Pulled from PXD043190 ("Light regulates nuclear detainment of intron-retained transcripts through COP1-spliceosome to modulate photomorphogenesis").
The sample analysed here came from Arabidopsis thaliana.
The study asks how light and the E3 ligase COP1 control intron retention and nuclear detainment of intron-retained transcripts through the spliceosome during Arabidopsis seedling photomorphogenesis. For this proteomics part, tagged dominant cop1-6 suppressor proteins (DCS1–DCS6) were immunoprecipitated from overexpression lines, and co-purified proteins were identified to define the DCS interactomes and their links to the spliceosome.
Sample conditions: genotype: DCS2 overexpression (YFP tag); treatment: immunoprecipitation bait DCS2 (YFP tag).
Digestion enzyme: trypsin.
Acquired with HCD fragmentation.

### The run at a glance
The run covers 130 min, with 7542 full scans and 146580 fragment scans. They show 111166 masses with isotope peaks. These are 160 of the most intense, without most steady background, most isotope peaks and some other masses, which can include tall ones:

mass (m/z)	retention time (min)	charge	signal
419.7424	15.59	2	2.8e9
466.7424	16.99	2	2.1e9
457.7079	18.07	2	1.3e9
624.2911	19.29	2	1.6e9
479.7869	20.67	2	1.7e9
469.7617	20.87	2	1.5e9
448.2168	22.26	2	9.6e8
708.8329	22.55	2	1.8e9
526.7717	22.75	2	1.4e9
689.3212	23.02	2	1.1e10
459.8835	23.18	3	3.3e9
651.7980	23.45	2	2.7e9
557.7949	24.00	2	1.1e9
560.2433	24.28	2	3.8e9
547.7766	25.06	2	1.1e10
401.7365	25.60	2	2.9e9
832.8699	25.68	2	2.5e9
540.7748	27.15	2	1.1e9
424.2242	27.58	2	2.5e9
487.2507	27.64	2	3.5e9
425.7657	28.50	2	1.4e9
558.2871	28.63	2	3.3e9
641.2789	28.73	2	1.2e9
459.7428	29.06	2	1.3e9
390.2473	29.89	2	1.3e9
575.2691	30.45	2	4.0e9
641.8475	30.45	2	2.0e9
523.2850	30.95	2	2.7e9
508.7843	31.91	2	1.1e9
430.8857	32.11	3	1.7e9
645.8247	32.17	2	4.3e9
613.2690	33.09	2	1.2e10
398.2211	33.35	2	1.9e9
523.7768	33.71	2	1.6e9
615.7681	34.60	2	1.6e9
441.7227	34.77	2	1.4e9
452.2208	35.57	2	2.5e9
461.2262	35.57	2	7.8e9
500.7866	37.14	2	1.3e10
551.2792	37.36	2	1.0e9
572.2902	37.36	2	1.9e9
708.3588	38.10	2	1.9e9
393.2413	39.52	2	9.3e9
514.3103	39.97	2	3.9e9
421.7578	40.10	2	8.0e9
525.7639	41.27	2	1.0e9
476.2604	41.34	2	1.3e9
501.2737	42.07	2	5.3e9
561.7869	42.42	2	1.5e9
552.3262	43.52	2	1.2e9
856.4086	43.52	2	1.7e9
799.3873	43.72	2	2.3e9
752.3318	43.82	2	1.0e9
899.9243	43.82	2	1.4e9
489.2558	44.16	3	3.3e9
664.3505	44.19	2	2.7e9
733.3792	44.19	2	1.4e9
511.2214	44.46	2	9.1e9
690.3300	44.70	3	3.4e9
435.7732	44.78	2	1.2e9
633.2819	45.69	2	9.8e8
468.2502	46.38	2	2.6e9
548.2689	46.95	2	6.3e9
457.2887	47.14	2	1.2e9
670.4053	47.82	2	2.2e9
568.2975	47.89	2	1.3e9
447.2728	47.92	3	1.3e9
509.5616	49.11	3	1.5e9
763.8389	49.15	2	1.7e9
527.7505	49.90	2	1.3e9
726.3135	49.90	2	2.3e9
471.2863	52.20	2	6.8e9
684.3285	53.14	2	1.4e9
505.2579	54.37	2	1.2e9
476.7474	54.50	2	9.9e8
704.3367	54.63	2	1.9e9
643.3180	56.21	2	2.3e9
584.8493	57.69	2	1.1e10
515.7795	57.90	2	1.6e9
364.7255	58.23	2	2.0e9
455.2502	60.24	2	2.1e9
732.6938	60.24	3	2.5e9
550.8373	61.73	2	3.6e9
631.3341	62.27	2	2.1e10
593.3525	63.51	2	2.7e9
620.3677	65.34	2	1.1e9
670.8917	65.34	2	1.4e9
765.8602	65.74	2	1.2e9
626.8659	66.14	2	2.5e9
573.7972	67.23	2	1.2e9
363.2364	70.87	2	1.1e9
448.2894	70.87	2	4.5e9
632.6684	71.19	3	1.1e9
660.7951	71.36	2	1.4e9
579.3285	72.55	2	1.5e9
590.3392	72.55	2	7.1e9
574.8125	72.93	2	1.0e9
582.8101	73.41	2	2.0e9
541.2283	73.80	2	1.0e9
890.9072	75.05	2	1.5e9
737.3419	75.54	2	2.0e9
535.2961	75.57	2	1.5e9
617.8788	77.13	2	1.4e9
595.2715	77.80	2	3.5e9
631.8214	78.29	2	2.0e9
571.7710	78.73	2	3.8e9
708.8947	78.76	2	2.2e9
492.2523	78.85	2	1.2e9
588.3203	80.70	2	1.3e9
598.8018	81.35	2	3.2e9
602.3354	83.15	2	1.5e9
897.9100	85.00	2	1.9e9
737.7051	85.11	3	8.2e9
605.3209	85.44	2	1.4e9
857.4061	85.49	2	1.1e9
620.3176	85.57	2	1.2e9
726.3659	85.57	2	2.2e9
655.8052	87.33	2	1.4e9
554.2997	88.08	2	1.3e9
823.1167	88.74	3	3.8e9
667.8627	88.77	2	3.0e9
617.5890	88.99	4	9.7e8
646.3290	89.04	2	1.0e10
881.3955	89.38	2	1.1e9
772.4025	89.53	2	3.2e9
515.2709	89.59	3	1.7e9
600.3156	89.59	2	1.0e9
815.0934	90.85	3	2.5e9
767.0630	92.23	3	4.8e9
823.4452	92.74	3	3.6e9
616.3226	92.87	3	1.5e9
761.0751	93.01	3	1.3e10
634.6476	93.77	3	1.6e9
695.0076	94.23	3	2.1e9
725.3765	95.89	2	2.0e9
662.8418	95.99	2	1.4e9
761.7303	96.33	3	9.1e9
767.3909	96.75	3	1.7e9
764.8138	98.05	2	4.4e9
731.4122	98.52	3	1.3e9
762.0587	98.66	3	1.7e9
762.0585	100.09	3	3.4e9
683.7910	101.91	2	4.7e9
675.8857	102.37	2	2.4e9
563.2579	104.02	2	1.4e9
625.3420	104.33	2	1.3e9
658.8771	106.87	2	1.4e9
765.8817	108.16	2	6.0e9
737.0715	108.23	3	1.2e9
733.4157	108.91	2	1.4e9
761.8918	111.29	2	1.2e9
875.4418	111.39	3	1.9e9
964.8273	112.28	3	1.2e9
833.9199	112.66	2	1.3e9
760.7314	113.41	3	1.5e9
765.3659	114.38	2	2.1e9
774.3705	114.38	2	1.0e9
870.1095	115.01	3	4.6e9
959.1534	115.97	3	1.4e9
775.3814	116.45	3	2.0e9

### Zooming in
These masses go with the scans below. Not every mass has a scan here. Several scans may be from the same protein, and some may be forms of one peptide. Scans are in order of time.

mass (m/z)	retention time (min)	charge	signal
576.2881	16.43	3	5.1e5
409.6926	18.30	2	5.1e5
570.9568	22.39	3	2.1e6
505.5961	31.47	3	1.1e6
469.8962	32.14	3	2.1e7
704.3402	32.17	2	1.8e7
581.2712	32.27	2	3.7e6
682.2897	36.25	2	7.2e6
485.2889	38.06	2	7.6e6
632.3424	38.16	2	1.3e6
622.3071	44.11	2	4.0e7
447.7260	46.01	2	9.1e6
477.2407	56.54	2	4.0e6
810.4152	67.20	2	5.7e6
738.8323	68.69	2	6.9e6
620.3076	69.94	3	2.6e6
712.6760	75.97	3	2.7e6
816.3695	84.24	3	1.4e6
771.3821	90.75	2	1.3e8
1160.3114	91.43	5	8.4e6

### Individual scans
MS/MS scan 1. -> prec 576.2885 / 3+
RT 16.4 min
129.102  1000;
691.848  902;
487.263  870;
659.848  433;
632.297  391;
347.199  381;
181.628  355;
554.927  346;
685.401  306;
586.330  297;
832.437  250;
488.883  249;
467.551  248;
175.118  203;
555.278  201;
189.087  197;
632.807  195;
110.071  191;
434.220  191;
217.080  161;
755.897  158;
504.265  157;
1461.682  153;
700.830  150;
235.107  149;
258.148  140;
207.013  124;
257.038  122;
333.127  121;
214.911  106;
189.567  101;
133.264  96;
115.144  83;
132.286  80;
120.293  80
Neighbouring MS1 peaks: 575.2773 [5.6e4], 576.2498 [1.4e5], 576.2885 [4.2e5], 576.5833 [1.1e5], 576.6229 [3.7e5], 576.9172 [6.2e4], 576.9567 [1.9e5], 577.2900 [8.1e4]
Peak labels: y1 175.118, y4 487.263, y5 586.330, y6 685.401, y7 832.437, y12 2+ 691.848, y13 2+ 755.897, y13 3+ 504.265, b2 217.080, y12-CH4SO 2+ 659.848, a2 189.087, imm. H 110.071
Assignment: SEKPSQTHM(+15.99)VVPSQR - 0.99

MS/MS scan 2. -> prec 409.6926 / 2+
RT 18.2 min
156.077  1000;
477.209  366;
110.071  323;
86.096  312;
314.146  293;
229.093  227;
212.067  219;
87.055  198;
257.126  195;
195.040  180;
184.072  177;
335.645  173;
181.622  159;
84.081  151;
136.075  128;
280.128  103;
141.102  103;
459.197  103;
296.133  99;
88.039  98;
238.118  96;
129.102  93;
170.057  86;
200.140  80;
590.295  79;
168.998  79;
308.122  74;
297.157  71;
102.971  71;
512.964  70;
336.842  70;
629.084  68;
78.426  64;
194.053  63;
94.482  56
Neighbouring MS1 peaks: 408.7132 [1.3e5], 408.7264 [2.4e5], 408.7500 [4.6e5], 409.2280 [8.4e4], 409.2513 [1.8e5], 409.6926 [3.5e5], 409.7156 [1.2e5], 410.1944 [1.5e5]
Peak labels: y1 156.077, y2 257.126, y3 314.146, y4 477.209, y5 590.295, b2 229.093, y3-H2O 296.133, y4-H2O 459.197, b2-NH3 212.067, a1 87.055, imm. L/I 86.096, imm. H 110.071, imm. Y 136.075
Assignment: NNIYGTH - 0.99

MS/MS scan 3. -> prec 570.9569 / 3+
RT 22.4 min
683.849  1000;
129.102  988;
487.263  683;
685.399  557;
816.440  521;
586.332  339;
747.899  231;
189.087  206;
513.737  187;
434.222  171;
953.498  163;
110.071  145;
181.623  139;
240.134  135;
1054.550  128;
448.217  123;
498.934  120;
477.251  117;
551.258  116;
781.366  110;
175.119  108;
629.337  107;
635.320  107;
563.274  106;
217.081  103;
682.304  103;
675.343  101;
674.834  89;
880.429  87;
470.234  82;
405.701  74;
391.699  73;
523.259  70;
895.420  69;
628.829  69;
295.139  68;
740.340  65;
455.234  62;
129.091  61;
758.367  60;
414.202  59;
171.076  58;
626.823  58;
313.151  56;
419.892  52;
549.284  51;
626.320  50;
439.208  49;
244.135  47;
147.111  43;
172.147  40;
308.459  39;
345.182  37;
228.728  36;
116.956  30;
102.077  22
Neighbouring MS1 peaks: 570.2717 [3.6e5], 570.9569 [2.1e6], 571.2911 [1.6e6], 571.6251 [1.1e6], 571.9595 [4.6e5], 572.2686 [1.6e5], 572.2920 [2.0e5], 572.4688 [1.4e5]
Compared with scan 1, this peptide measures about 15.99 Da lighter. The peaks in common include that scan's b2, y1, y4, y5 and y6. Shifted by that mass, divided by the ion's charge: that scan's y7 to 816.440, y12 2+ to 683.849, y13 2+ to 747.899, y13 3+ to 498.934.
Peak labels: y1 175.119, y4 487.263, y4 2+ 244.135, y5 586.332, y6 685.399, y7 816.440, y8 953.498, y8 2+ 477.251, y9 1054.550, y11 2+ 635.320, y12 2+ 683.849, y13 2+ 747.899, y13 3+ 498.934, b2 217.081, b3 345.182, b7 758.367, b8 895.420, b8 2+ 448.217, b9 2+ 513.737, b10 2+ 563.274, y4-NH3 470.234, y11-H2O 2+ 626.320, y12-H2O 2+ 674.834, y12-NH3 2+ 675.343, b8-H2O 2+ 439.208, a2 189.087, int(PSQ-H2O) 295.139, int(PSQ) 313.151, int(PSQT) 414.202, int(PSQTH) 551.258, imm. H 110.071, y11-H2O 2+ isotope 626.823
Assignment: SEKPSQTHMVVPSQR - 0.99

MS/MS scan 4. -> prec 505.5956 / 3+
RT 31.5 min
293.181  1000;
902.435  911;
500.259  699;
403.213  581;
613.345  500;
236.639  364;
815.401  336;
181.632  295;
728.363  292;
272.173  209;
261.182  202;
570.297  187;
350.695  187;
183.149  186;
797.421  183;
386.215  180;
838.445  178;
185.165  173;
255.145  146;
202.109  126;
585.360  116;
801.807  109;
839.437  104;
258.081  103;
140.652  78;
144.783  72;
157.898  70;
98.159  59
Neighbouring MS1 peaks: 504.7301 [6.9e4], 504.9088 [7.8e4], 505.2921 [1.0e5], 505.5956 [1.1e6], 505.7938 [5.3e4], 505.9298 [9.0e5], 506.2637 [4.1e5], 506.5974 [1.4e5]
Peak labels: y2 272.173, y3 386.215, y6 728.363, y7 815.401, b3 403.213, b3 2+ 202.109, b4 500.259, b5 613.345, b6 2+ 350.695, b8 902.435, y2-NH3 255.145, b8-CH4SO 838.445
Assignment: VRM(+15.99)PISSDLNNPR - 0.99

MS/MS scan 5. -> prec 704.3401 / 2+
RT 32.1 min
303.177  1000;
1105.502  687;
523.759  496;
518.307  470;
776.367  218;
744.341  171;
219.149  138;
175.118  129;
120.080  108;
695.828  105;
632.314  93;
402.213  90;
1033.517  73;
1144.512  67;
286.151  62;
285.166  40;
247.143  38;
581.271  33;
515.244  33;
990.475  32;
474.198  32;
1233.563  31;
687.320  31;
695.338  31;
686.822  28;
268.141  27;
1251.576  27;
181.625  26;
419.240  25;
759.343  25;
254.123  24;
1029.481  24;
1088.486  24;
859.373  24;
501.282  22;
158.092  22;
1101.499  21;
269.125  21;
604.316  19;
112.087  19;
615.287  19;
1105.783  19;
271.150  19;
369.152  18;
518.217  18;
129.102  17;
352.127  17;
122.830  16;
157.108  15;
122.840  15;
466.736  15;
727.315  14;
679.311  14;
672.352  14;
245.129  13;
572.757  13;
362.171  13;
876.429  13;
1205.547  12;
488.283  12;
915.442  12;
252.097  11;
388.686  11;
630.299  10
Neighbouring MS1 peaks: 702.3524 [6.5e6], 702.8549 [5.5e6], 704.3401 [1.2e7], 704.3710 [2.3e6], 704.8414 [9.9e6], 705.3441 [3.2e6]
Peak labels: y1 175.118, y2 303.177, y5 679.311, y6 776.367, y6 2+ 388.686, y7 2+ 466.736, y8 2+ 523.759, y9 2+ 581.271, b2 247.143, b3 362.171, b5 632.314, b7 876.429, b8 990.475, b9 1105.502, b10 1233.563, y1-H2O 157.108, y1-NH3 158.092, y2-H2O 285.166, y2-NH3 286.151, y6-NH3 759.343, y7-NH3 915.442, y8-NH3 1029.481, y8-NH3 2+ 515.244, y9-NH3 1144.512, y9-NH3 2+ 572.757, b5-NH3 615.287, b9-NH3 1088.486, a2 219.149, a5 604.316, p-H2O 2+ 695.338, p-NH3 2+ 695.828, int(PF) 245.129, int(NR) 271.150, int(PFND) 474.198, imm. R-NH3 112.087, imm. F 120.080
Assignment: FVDNRPFNDQR - 0.99

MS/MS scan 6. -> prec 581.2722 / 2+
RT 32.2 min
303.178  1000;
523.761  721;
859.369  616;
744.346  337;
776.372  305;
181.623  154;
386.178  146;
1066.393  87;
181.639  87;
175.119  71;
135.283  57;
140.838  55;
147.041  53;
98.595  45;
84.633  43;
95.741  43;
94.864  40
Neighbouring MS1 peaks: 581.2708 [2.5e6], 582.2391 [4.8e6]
Relative to scan 5, the neutral mass is about 246.14 Da lighter. Shared peaks include scan 5's y1, y2, y6 and y8 2+. Moved by the same mass: that scan's b5 to 386.178 (b3 here), b8 to 744.346 (b6 here), b9 to 859.369 (b7 here).
Peak labels: y1 175.119, y2 303.178, y6 776.372, y8 2+ 523.761, b3 386.178, b6 744.346, b7 859.369
Assignment: DNRPFNDQR - 0.99

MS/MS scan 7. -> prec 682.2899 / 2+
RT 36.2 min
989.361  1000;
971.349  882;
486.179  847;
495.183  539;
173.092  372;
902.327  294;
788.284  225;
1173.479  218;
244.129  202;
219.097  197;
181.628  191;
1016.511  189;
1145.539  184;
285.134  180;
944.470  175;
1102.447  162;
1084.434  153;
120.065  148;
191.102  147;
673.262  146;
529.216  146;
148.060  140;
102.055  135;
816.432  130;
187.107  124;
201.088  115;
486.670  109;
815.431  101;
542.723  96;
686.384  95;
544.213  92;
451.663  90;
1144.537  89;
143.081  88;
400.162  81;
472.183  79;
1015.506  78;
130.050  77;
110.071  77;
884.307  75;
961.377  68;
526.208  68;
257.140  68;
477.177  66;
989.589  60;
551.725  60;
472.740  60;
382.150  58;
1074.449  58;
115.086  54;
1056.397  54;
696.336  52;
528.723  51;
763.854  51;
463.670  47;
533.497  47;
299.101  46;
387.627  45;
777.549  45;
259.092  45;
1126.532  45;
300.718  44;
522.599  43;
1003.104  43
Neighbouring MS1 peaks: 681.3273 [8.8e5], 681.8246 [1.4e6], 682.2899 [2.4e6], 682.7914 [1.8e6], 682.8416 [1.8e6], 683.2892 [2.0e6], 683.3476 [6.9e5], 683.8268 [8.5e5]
Peak labels: y1 120.065, y2 191.102, b2 285.134, b3 400.162, b5 544.213, b6 673.262, b7 788.284, b8 902.327, b8 2+ 451.663, b9 989.361, b9 2+ 495.183, b10 1102.447, b10 2+ 551.725, b11 1173.479, y1-H2O 102.055, y2-H2O 173.092, y3-H2O 244.129, b3-H2O 382.150, b5-H2O 526.208, b9-H2O 971.349, b9-H2O 2+ 486.179, b9-NH3 2+ 486.670, b10-H2O 1084.434, b10-H2O 2+ 542.723, a2 257.140, a10 1074.449, int(AA-CO) 115.086, int(AA) 143.081, imm. H 110.071
Assignment: HFDGSEDNSLAAT - 0.99

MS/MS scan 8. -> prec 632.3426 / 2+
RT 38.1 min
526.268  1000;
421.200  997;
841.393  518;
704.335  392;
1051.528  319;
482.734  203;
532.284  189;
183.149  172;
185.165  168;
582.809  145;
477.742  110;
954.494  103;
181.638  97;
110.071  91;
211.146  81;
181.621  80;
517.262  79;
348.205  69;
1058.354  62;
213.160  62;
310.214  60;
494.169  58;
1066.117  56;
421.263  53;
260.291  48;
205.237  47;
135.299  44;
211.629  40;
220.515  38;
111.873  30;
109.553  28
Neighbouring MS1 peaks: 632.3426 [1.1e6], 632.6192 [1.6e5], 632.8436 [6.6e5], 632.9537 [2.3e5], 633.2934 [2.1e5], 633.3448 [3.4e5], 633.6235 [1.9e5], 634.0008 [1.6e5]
Peak labels: y5 532.284, y7 704.335, y8 841.393, y8 2+ 421.200, y9 2+ 477.742, y10 1051.528, y10 2+ 526.268, y11 2+ 582.809, b2 213.160, b3 310.214, y10-H2O 2+ 517.262, a2 185.165, int(LP-CO) 183.149, int(LP) 211.146, int(PIH) 348.205, imm. H 110.071
Assignment: VLPIHGDGSNVR - 0.99

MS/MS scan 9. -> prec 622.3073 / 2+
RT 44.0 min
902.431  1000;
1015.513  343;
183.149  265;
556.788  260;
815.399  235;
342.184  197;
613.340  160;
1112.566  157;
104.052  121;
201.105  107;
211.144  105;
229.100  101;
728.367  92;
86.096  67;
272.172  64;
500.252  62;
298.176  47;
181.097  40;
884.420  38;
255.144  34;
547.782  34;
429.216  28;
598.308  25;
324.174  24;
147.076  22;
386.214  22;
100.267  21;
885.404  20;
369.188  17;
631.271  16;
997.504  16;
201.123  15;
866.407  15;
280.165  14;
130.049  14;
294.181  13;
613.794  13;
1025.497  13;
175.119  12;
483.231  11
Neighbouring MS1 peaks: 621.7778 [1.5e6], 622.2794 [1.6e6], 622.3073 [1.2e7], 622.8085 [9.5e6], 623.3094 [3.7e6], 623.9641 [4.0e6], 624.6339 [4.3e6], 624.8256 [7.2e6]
Compared with scan 4, this peptide measures about 271.16 Da lighter. The peaks in common include that scan's y2, y3, y6 and y7. Moved by the same mass: that scan's b4 to 229.100 (b2 here), b5 to 342.184 (b3 here), b8 to 631.271 (b6 here).
Peak labels: y1 175.119, y2 272.172, y3 386.214, y4 500.252, y5 613.340, y6 728.367, y7 815.399, y8 902.431, y9 1015.513, y10 1112.566, y10 2+ 556.788, b2 229.100, b3 342.184, b4 429.216, b6 631.271, y2-NH3 255.144, y3-NH3 369.188, y4-NH3 483.231, y8-H2O 884.420, y8-NH3 885.404, y9-H2O 997.504, y10-H2O 2+ 547.782, b3-H2O 324.174, a2 201.105, p-NH3 2+ 613.794, int(PI-CO) 183.149, int(IS) 201.123, int(PI) 211.144, int(PIS-H2O) 280.165, int(PIS) 298.176, imm. L/I 86.096, imm. M 104.052
Assignment: MPISSDLNNPR - 0.99

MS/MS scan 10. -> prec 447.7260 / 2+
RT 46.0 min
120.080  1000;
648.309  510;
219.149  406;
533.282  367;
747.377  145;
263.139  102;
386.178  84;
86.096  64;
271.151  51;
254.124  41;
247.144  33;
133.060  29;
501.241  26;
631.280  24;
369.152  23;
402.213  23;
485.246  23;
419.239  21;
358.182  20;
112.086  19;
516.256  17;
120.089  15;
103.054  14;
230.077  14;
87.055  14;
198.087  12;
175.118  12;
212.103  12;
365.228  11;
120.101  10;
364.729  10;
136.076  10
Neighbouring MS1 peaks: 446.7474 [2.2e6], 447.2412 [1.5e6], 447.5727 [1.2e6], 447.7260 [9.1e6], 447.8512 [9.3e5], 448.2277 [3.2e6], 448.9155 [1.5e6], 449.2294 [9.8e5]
Peak labels: y2 263.139, y3 419.239, y4 533.282, y5 648.309, y6 747.377, b2 247.144, y3-NH3 402.213, y4-NH3 516.256, y5-NH3 631.280, a2 219.149, int(DN) 230.077, int(NR) 271.151, int(DNR) 386.178, int(VDNR) 485.246, imm. N 87.055, imm. R-NH3 112.086, imm. F 120.080
Assignment: FVDNRPF - 0.99

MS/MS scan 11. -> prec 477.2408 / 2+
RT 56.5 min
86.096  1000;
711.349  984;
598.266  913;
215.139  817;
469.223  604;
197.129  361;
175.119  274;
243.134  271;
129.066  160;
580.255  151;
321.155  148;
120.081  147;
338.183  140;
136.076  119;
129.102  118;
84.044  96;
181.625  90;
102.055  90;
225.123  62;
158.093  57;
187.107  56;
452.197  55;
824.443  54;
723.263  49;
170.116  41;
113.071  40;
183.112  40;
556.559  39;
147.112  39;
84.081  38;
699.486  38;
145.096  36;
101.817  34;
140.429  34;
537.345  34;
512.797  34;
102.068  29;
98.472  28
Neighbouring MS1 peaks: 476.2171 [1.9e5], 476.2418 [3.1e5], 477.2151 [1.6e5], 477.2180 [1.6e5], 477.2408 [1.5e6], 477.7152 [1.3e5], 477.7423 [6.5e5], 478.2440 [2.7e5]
Peak labels: y1 175.119, y2 338.183, y3 469.223, y4 598.266, y5 711.349, b2 243.134, y1-NH3 158.093, y2-NH3 321.155, y3-NH3 452.197, y4-H2O 580.255, b2-H2O 225.123, a1 102.055, a2 215.139, imm. E-H2O 84.044, imm. L/I 86.096, imm. Y 136.076
Assignment: EILEMYR - 0.99

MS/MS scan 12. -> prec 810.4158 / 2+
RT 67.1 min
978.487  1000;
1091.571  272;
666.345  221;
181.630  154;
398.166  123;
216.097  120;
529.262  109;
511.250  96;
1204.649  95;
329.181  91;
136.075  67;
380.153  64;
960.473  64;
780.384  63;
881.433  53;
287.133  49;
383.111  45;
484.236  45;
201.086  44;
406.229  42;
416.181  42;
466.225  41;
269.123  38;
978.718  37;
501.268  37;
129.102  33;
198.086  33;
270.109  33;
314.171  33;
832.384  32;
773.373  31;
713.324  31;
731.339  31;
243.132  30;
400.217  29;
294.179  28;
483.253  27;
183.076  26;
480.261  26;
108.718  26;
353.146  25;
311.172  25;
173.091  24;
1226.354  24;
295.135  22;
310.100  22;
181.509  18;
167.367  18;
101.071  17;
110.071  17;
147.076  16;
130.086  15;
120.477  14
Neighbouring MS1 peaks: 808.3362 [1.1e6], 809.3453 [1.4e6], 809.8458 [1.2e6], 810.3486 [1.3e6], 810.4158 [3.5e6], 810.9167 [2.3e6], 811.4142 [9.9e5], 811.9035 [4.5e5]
Peak labels: y4 406.229, y6 666.345, y7 780.384, y8 881.433, y9 978.487, y10 1091.571, y11 1204.649, b2 201.086, b4 416.181, b5 529.262, y1-H2O 129.102, y1-NH3 130.086, y9-H2O 960.473, b2-H2O 183.076, b3-H2O 270.109, b4-H2O 398.166, b5-H2O 511.250, a2 173.091, a5 501.268, int(SQ-H2O) 198.086, int(SQ) 216.097, int(ASQ-H2O) 269.123, int(ASQ) 287.133, int(SQL-H2O) 311.172, int(SQL) 329.181, int(ASQL) 400.217, imm. Q 101.071, imm. Y 136.075
Assignment: EASQLLPTNPYSATK - 0.99

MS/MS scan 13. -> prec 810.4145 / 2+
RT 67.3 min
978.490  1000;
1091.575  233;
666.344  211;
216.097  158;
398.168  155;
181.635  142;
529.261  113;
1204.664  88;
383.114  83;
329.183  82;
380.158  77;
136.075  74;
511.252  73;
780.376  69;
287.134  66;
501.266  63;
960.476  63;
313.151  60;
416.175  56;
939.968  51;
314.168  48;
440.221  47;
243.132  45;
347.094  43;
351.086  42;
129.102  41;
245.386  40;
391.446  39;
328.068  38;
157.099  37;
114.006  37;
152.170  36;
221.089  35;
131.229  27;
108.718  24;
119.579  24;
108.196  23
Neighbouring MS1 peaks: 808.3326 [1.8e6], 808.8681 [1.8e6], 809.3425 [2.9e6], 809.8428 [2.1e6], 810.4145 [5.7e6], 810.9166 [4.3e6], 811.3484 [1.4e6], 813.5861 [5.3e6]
Same precursor as scan 12 and at about the same time. Recurring here: scan 12's b4, b5, y6, y7, y9, y10 and y11.
Peak labels: y6 666.344, y7 780.376, y9 978.490, y10 1091.575, y11 1204.664, b4 416.175, b5 529.261, y1-H2O 129.102, y9-H2O 960.476, b4-H2O 398.168, b5-H2O 511.252, a5 501.266, int(SQ) 216.097, int(ASQ) 287.134, int(PTN) 313.151, int(SQL) 329.183, imm. Y 136.075
Assignment: EASQLLPTNPYSATK - 0.90

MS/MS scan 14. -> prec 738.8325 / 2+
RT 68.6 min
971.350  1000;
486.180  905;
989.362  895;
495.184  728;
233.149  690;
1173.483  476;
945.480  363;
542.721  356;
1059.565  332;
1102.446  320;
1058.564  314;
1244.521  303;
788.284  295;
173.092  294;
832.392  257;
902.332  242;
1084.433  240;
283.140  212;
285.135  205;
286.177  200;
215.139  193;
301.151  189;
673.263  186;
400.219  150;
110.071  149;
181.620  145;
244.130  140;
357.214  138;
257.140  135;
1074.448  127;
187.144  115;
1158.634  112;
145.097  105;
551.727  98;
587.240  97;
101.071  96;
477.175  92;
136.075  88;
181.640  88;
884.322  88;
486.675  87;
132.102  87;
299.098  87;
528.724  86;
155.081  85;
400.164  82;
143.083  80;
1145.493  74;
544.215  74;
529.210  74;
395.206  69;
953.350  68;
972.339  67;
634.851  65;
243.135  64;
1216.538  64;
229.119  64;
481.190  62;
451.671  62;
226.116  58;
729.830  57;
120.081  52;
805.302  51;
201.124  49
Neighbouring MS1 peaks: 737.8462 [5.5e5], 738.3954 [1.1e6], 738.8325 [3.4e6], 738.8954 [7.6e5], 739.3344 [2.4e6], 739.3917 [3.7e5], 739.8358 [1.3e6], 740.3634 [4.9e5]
Against scan 7, the neutral mass is about 113.09 Da heavier. The peaks in common include scan 7's b7, b8, b8 2+, b9, b9 2+, b10, b10 2+ and b11. Moved by the same mass: scan 7's y1 to 233.149 (y2 here).
Peak labels: y1 132.102, y2 233.149, b2 285.135, b3 400.164, b5 544.215, b6 673.263, b7 788.284, b8 902.332, b8 2+ 451.671, b9 989.362, b9 2+ 495.184, b10 1102.446, b10 2+ 551.727, b11 1173.483, b11 2+ 587.240, b12 1244.521, y2-H2O 215.139, y3-H2O 286.177, y4-H2O 357.214, b8-H2O 884.322, b9-H2O 971.350, b9-NH3 972.339, b9-H2O 2+ 486.180, b9-NH3 2+ 486.675, b10-H2O 1084.433, b10-H2O 2+ 542.721, a2 257.140, a10 1074.448, a11 1145.493, p-H2O 2+ 729.830, int(AA) 143.083, int(AT-CO) 145.097, int(AT-H2O) 155.081, int(AT) 173.092, int(SL) 201.124, int(AAT) 244.130, imm. H 110.071, imm. F 120.081
Assignment: HFDGSEDNSLAATL - 0.99

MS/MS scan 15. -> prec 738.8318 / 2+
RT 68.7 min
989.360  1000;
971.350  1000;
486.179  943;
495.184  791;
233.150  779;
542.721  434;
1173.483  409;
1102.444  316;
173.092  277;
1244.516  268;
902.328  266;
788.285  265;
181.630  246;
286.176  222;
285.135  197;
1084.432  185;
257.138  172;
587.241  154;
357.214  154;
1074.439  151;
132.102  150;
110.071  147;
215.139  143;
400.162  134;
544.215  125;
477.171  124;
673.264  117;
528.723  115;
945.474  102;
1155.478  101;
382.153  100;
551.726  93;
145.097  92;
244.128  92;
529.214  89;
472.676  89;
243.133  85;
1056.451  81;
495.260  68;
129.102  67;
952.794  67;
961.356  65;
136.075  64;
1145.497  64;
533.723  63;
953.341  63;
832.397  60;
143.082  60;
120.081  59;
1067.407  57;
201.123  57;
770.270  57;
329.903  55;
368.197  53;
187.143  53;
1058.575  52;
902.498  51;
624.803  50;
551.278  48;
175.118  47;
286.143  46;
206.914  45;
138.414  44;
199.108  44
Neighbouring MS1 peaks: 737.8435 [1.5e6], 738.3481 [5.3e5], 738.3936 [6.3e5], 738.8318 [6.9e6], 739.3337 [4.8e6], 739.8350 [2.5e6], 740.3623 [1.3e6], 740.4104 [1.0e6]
Same precursor as scan 14 and at about the same time. The peaks in common include that scan's b9 2+, b10, b10 2+, b11, b11 2+, b12, y1 and y2.
Peak labels: y1 132.102, y2 233.150, b2 285.135, b3 400.162, b5 544.215, b6 673.264, b7 788.285, b8 902.328, b9 989.360, b9 2+ 495.184, b10 1102.444, b10 2+ 551.726, b11 1173.483, b11 2+ 587.241, b12 1244.516, y2-H2O 215.139, y3-H2O 286.176, y4-H2O 357.214, b3-H2O 382.153, b7-H2O 770.270, b9-H2O 971.350, b9-H2O 2+ 486.179, b10-H2O 1084.432, b10-H2O 2+ 542.721, b11-H2O 1155.478, a2 257.138, int(AA) 143.082, int(AT-CO) 145.097, int(AT) 173.092, int(SL) 201.123, int(AAT) 244.128, imm. H 110.071, imm. F 120.081
Assignment: HFDGSEDNSLAATL - 0.99

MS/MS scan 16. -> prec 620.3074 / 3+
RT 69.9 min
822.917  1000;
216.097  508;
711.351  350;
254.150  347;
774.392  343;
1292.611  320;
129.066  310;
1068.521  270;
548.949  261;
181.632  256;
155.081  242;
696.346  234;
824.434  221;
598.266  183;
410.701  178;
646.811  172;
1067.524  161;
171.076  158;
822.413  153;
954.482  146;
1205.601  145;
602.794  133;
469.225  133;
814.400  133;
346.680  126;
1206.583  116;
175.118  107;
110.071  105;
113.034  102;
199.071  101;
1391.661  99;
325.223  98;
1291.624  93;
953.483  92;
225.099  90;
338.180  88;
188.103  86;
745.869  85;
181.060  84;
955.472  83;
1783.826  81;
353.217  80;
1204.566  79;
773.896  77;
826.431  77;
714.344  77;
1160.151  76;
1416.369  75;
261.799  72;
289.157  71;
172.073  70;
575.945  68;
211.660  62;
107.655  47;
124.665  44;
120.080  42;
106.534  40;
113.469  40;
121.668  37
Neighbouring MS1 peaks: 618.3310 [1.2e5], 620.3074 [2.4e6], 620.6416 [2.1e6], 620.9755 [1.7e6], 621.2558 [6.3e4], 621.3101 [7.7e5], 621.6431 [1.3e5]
Compared with scan 11, this peptide measures about 905.43 Da heavier. Recurring here: scan 11's y1, y2, y3, y4 and y5.
Peak labels: y1 175.118, y2 338.180, y3 469.225, y4 598.266, y5 711.351, y6 824.434, y7 953.483, y8 1067.524, y9 1204.566, y9 2+ 602.794, y10 1291.624, y13 2+ 773.896, y14 2+ 822.413, b2 216.097, b2-NH3 199.071, b8-H2O 774.392, a2 188.103, int(PGV) 254.150, int(PGVV) 353.217, imm. H 110.071
Assignment: TNPGVVSHNEILEMYR - 0.99

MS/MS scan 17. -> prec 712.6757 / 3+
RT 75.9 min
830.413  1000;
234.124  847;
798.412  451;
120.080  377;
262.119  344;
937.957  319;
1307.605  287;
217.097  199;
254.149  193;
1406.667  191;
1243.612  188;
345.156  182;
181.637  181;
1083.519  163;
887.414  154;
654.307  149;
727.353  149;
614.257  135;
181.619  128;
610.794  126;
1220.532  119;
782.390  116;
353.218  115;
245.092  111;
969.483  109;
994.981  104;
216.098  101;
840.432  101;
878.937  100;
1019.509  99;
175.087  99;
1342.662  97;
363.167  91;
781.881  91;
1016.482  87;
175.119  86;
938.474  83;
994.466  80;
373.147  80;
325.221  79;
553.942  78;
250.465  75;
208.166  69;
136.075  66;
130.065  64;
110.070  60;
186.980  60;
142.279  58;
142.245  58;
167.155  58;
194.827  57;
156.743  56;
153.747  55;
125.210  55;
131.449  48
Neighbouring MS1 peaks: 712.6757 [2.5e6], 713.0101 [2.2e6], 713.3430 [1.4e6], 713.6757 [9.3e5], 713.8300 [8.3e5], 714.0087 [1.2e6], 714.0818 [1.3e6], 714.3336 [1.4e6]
Peak labels: y1 175.119, y4 614.257, y5 727.353, y6 840.432, y7 969.483, y8 1083.519, y9 2+ 610.794, y10 1307.605, y10 2+ 654.307, y11 1406.667, y13 2+ 781.881, y14 2+ 830.413, y16 2+ 937.957, b2 262.119, b3 363.167, y10-CH4SO 1243.612, y14-CH4SO 2+ 798.412, b2-NH3 245.092, b3-H2O 345.156, a2 234.124, int(TN) 216.098, int(PGV) 254.149, int(PGVV) 353.218, imm. H 110.070, imm. F 120.080, imm. Y 136.075, y13 2+ isotope 782.390
Assignment: NFTNPGVVSHNEILEM(+15.99)YR - 0.99

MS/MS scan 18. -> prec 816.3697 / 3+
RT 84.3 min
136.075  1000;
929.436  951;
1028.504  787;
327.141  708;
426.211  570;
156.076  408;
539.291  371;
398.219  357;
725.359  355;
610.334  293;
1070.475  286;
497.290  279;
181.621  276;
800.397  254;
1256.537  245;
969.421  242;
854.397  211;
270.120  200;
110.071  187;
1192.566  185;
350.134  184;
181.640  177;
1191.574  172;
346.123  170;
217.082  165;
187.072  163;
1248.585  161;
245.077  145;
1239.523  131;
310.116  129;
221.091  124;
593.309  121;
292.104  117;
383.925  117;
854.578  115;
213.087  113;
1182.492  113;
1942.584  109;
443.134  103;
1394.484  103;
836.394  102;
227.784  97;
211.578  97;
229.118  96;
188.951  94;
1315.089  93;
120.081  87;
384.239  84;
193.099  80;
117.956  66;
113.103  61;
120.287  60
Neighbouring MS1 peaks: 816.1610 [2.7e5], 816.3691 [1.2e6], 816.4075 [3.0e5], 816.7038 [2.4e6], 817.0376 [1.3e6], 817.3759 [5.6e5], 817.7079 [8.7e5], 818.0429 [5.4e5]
Peak labels: y1 156.076, y2 270.120, y3 327.141, y4 426.211, y5 539.291, y6 610.334, y7 725.359, y8 854.397, y9 969.421, y10 1070.475, y12 1256.537, b3 398.219, b4 497.290, b7 800.397, b8 929.436, b9 1028.504, b10 1191.574, b11 1248.585, y3-NH3 310.116, y6-NH3 593.309, y8-H2O 836.394, y11-NH3 1182.492, y12-NH3 1239.523, int(GE) 187.072, int(YG-CO) 193.099, int(TD) 217.082, int(YG) 221.091, int(EV) 229.118, int(DE) 245.077, int(TDE) 346.123, int(YGE) 350.134, imm. H 110.071, imm. F 120.081, imm. Y 136.075
Assignment: FIHVSTDEVYGETDEDALVGNH - 0.99

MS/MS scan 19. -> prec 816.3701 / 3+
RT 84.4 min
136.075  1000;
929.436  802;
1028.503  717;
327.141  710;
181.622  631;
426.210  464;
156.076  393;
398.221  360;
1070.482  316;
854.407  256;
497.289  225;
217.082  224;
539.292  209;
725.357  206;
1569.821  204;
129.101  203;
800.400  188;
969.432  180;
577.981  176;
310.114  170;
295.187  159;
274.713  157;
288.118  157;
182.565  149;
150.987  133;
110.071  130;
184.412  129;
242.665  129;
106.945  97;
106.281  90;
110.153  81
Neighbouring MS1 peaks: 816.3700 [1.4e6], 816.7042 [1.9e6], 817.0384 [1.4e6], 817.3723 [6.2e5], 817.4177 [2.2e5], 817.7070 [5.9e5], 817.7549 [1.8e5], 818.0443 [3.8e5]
The same precursor as scan 18 and at about the same time. The peaks in common include that scan's y1, y3, y4, y5, y7, y8, y9 and y10.
Peak labels: y1 156.076, y3 327.141, y4 426.210, y5 539.292, y7 725.357, y8 854.407, y9 969.432, y10 1070.482, b3 398.221, b4 497.289, b7 800.400, b8 929.436, b9 1028.503, y3-NH3 310.114, int(TD) 217.082, int(GET) 288.118, imm. H 110.071, imm. Y 136.075
Assignment: FIHVSTDEVYGETDEDALVGNH - 0.99

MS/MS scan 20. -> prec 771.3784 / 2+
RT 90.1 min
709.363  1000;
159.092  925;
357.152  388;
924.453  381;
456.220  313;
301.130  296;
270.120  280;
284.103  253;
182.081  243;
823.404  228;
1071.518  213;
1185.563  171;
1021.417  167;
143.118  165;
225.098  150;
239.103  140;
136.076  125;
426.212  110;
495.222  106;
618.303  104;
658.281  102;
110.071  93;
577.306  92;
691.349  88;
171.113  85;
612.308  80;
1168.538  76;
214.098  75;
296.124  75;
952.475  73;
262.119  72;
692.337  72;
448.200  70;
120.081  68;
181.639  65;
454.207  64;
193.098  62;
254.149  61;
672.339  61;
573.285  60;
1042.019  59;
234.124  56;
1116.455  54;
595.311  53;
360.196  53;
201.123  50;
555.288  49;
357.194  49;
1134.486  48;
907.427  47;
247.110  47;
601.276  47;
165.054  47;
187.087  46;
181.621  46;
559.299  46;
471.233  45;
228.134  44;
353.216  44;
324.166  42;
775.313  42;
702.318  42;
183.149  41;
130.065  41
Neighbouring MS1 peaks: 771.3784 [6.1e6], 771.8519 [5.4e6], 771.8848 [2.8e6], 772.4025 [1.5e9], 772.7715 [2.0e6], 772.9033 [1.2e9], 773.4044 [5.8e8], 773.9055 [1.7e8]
Peak labels: y2 270.120, y3 357.152, y4 456.220, y5 555.288, y6 612.308, y7 709.363, y8 823.404, y9 924.453, y10 1071.518, y11 1185.563, b2 171.113, b3 357.194, b4 471.233, b5 618.303, y7-H2O 691.349, y7-NH3 692.337, y9-NH3 907.427, y11-NH3 1168.538, b4-NH3 454.207, b5-NH3 601.276, b6-NH3 702.318, a2 143.118, int(SH) 225.098, int(NF-CO) 234.124, int(PGV) 254.149, int(NF) 262.119, int(WN) 301.130, int(VSH) 324.166, int(PGVV) 353.216, int(WNF) 448.200, int(PGVVSH) 577.306, imm. H 110.071, imm. F 120.081, imm. W 159.092
Assignment: GIWNFTNPGVVSHN - 0.99

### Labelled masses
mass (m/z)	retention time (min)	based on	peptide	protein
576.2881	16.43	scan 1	SEKPSQTHM(+15.99)VVPSQR	RHM1
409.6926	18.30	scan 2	NNIYGTH	RHM1 (or a close relative)
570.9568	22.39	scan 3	SEKPSQTHMVVPSQR	RHM1
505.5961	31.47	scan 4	VRM(+15.99)PISSDLNNPR	RHM1 (or a close relative)
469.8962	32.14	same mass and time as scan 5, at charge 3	FVDNRPFNDQR	RHM1
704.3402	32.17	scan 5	FVDNRPFNDQR	RHM1
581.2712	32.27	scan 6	DNRPFNDQR	RHM1
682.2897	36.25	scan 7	HFDGSEDNSLAAT	RHM1
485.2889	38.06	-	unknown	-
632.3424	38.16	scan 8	VLPIHGDGSNVR	RHM1
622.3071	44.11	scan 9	MPISSDLNNPR	RHM1 (or a close relative)
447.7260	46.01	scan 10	FVDNRPF	RHM1
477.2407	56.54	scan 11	EILEMYR	RHM1 (or a close relative)
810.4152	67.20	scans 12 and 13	EASQLLPTNPYSATK	RHM1 (or a close relative)
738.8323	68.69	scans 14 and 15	HFDGSEDNSLAATL	RHM1
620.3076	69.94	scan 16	TNPGVVSHNEILEMYR	RHM1 (or a close relative)
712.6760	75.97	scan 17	NFTNPGVVSHNEILEM(+15.99)YR	RHM1 (or a close relative)
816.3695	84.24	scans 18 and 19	FIHVSTDEVYGETDEDALVGNH	RHM1
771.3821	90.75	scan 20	GIWNFTNPGVVSHN	RHM1 (or a close relative)
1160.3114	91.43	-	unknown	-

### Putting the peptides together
- Scans 1, 2, 3, 4, 5, 6, 7, 8, 9, 10, 11, 12, 13, 14, 15, 16, 17, 18, 19 and 20: 16 peptides of Trifunctional UDP-glucose 4,6-dehydratase/UDP-4-keto-6-deoxy-D-glucose 3,5-epimerase/UDP-4-keto-L-rhamnose-reductase RHM1 (RHM1, Q9SYM5). These scans cover residues 106-112, 127-163, 212-223, 279-289, 347-375, 538-550 and 589-609 of its 669 residues. 8 of the peptides could also come from a close relative.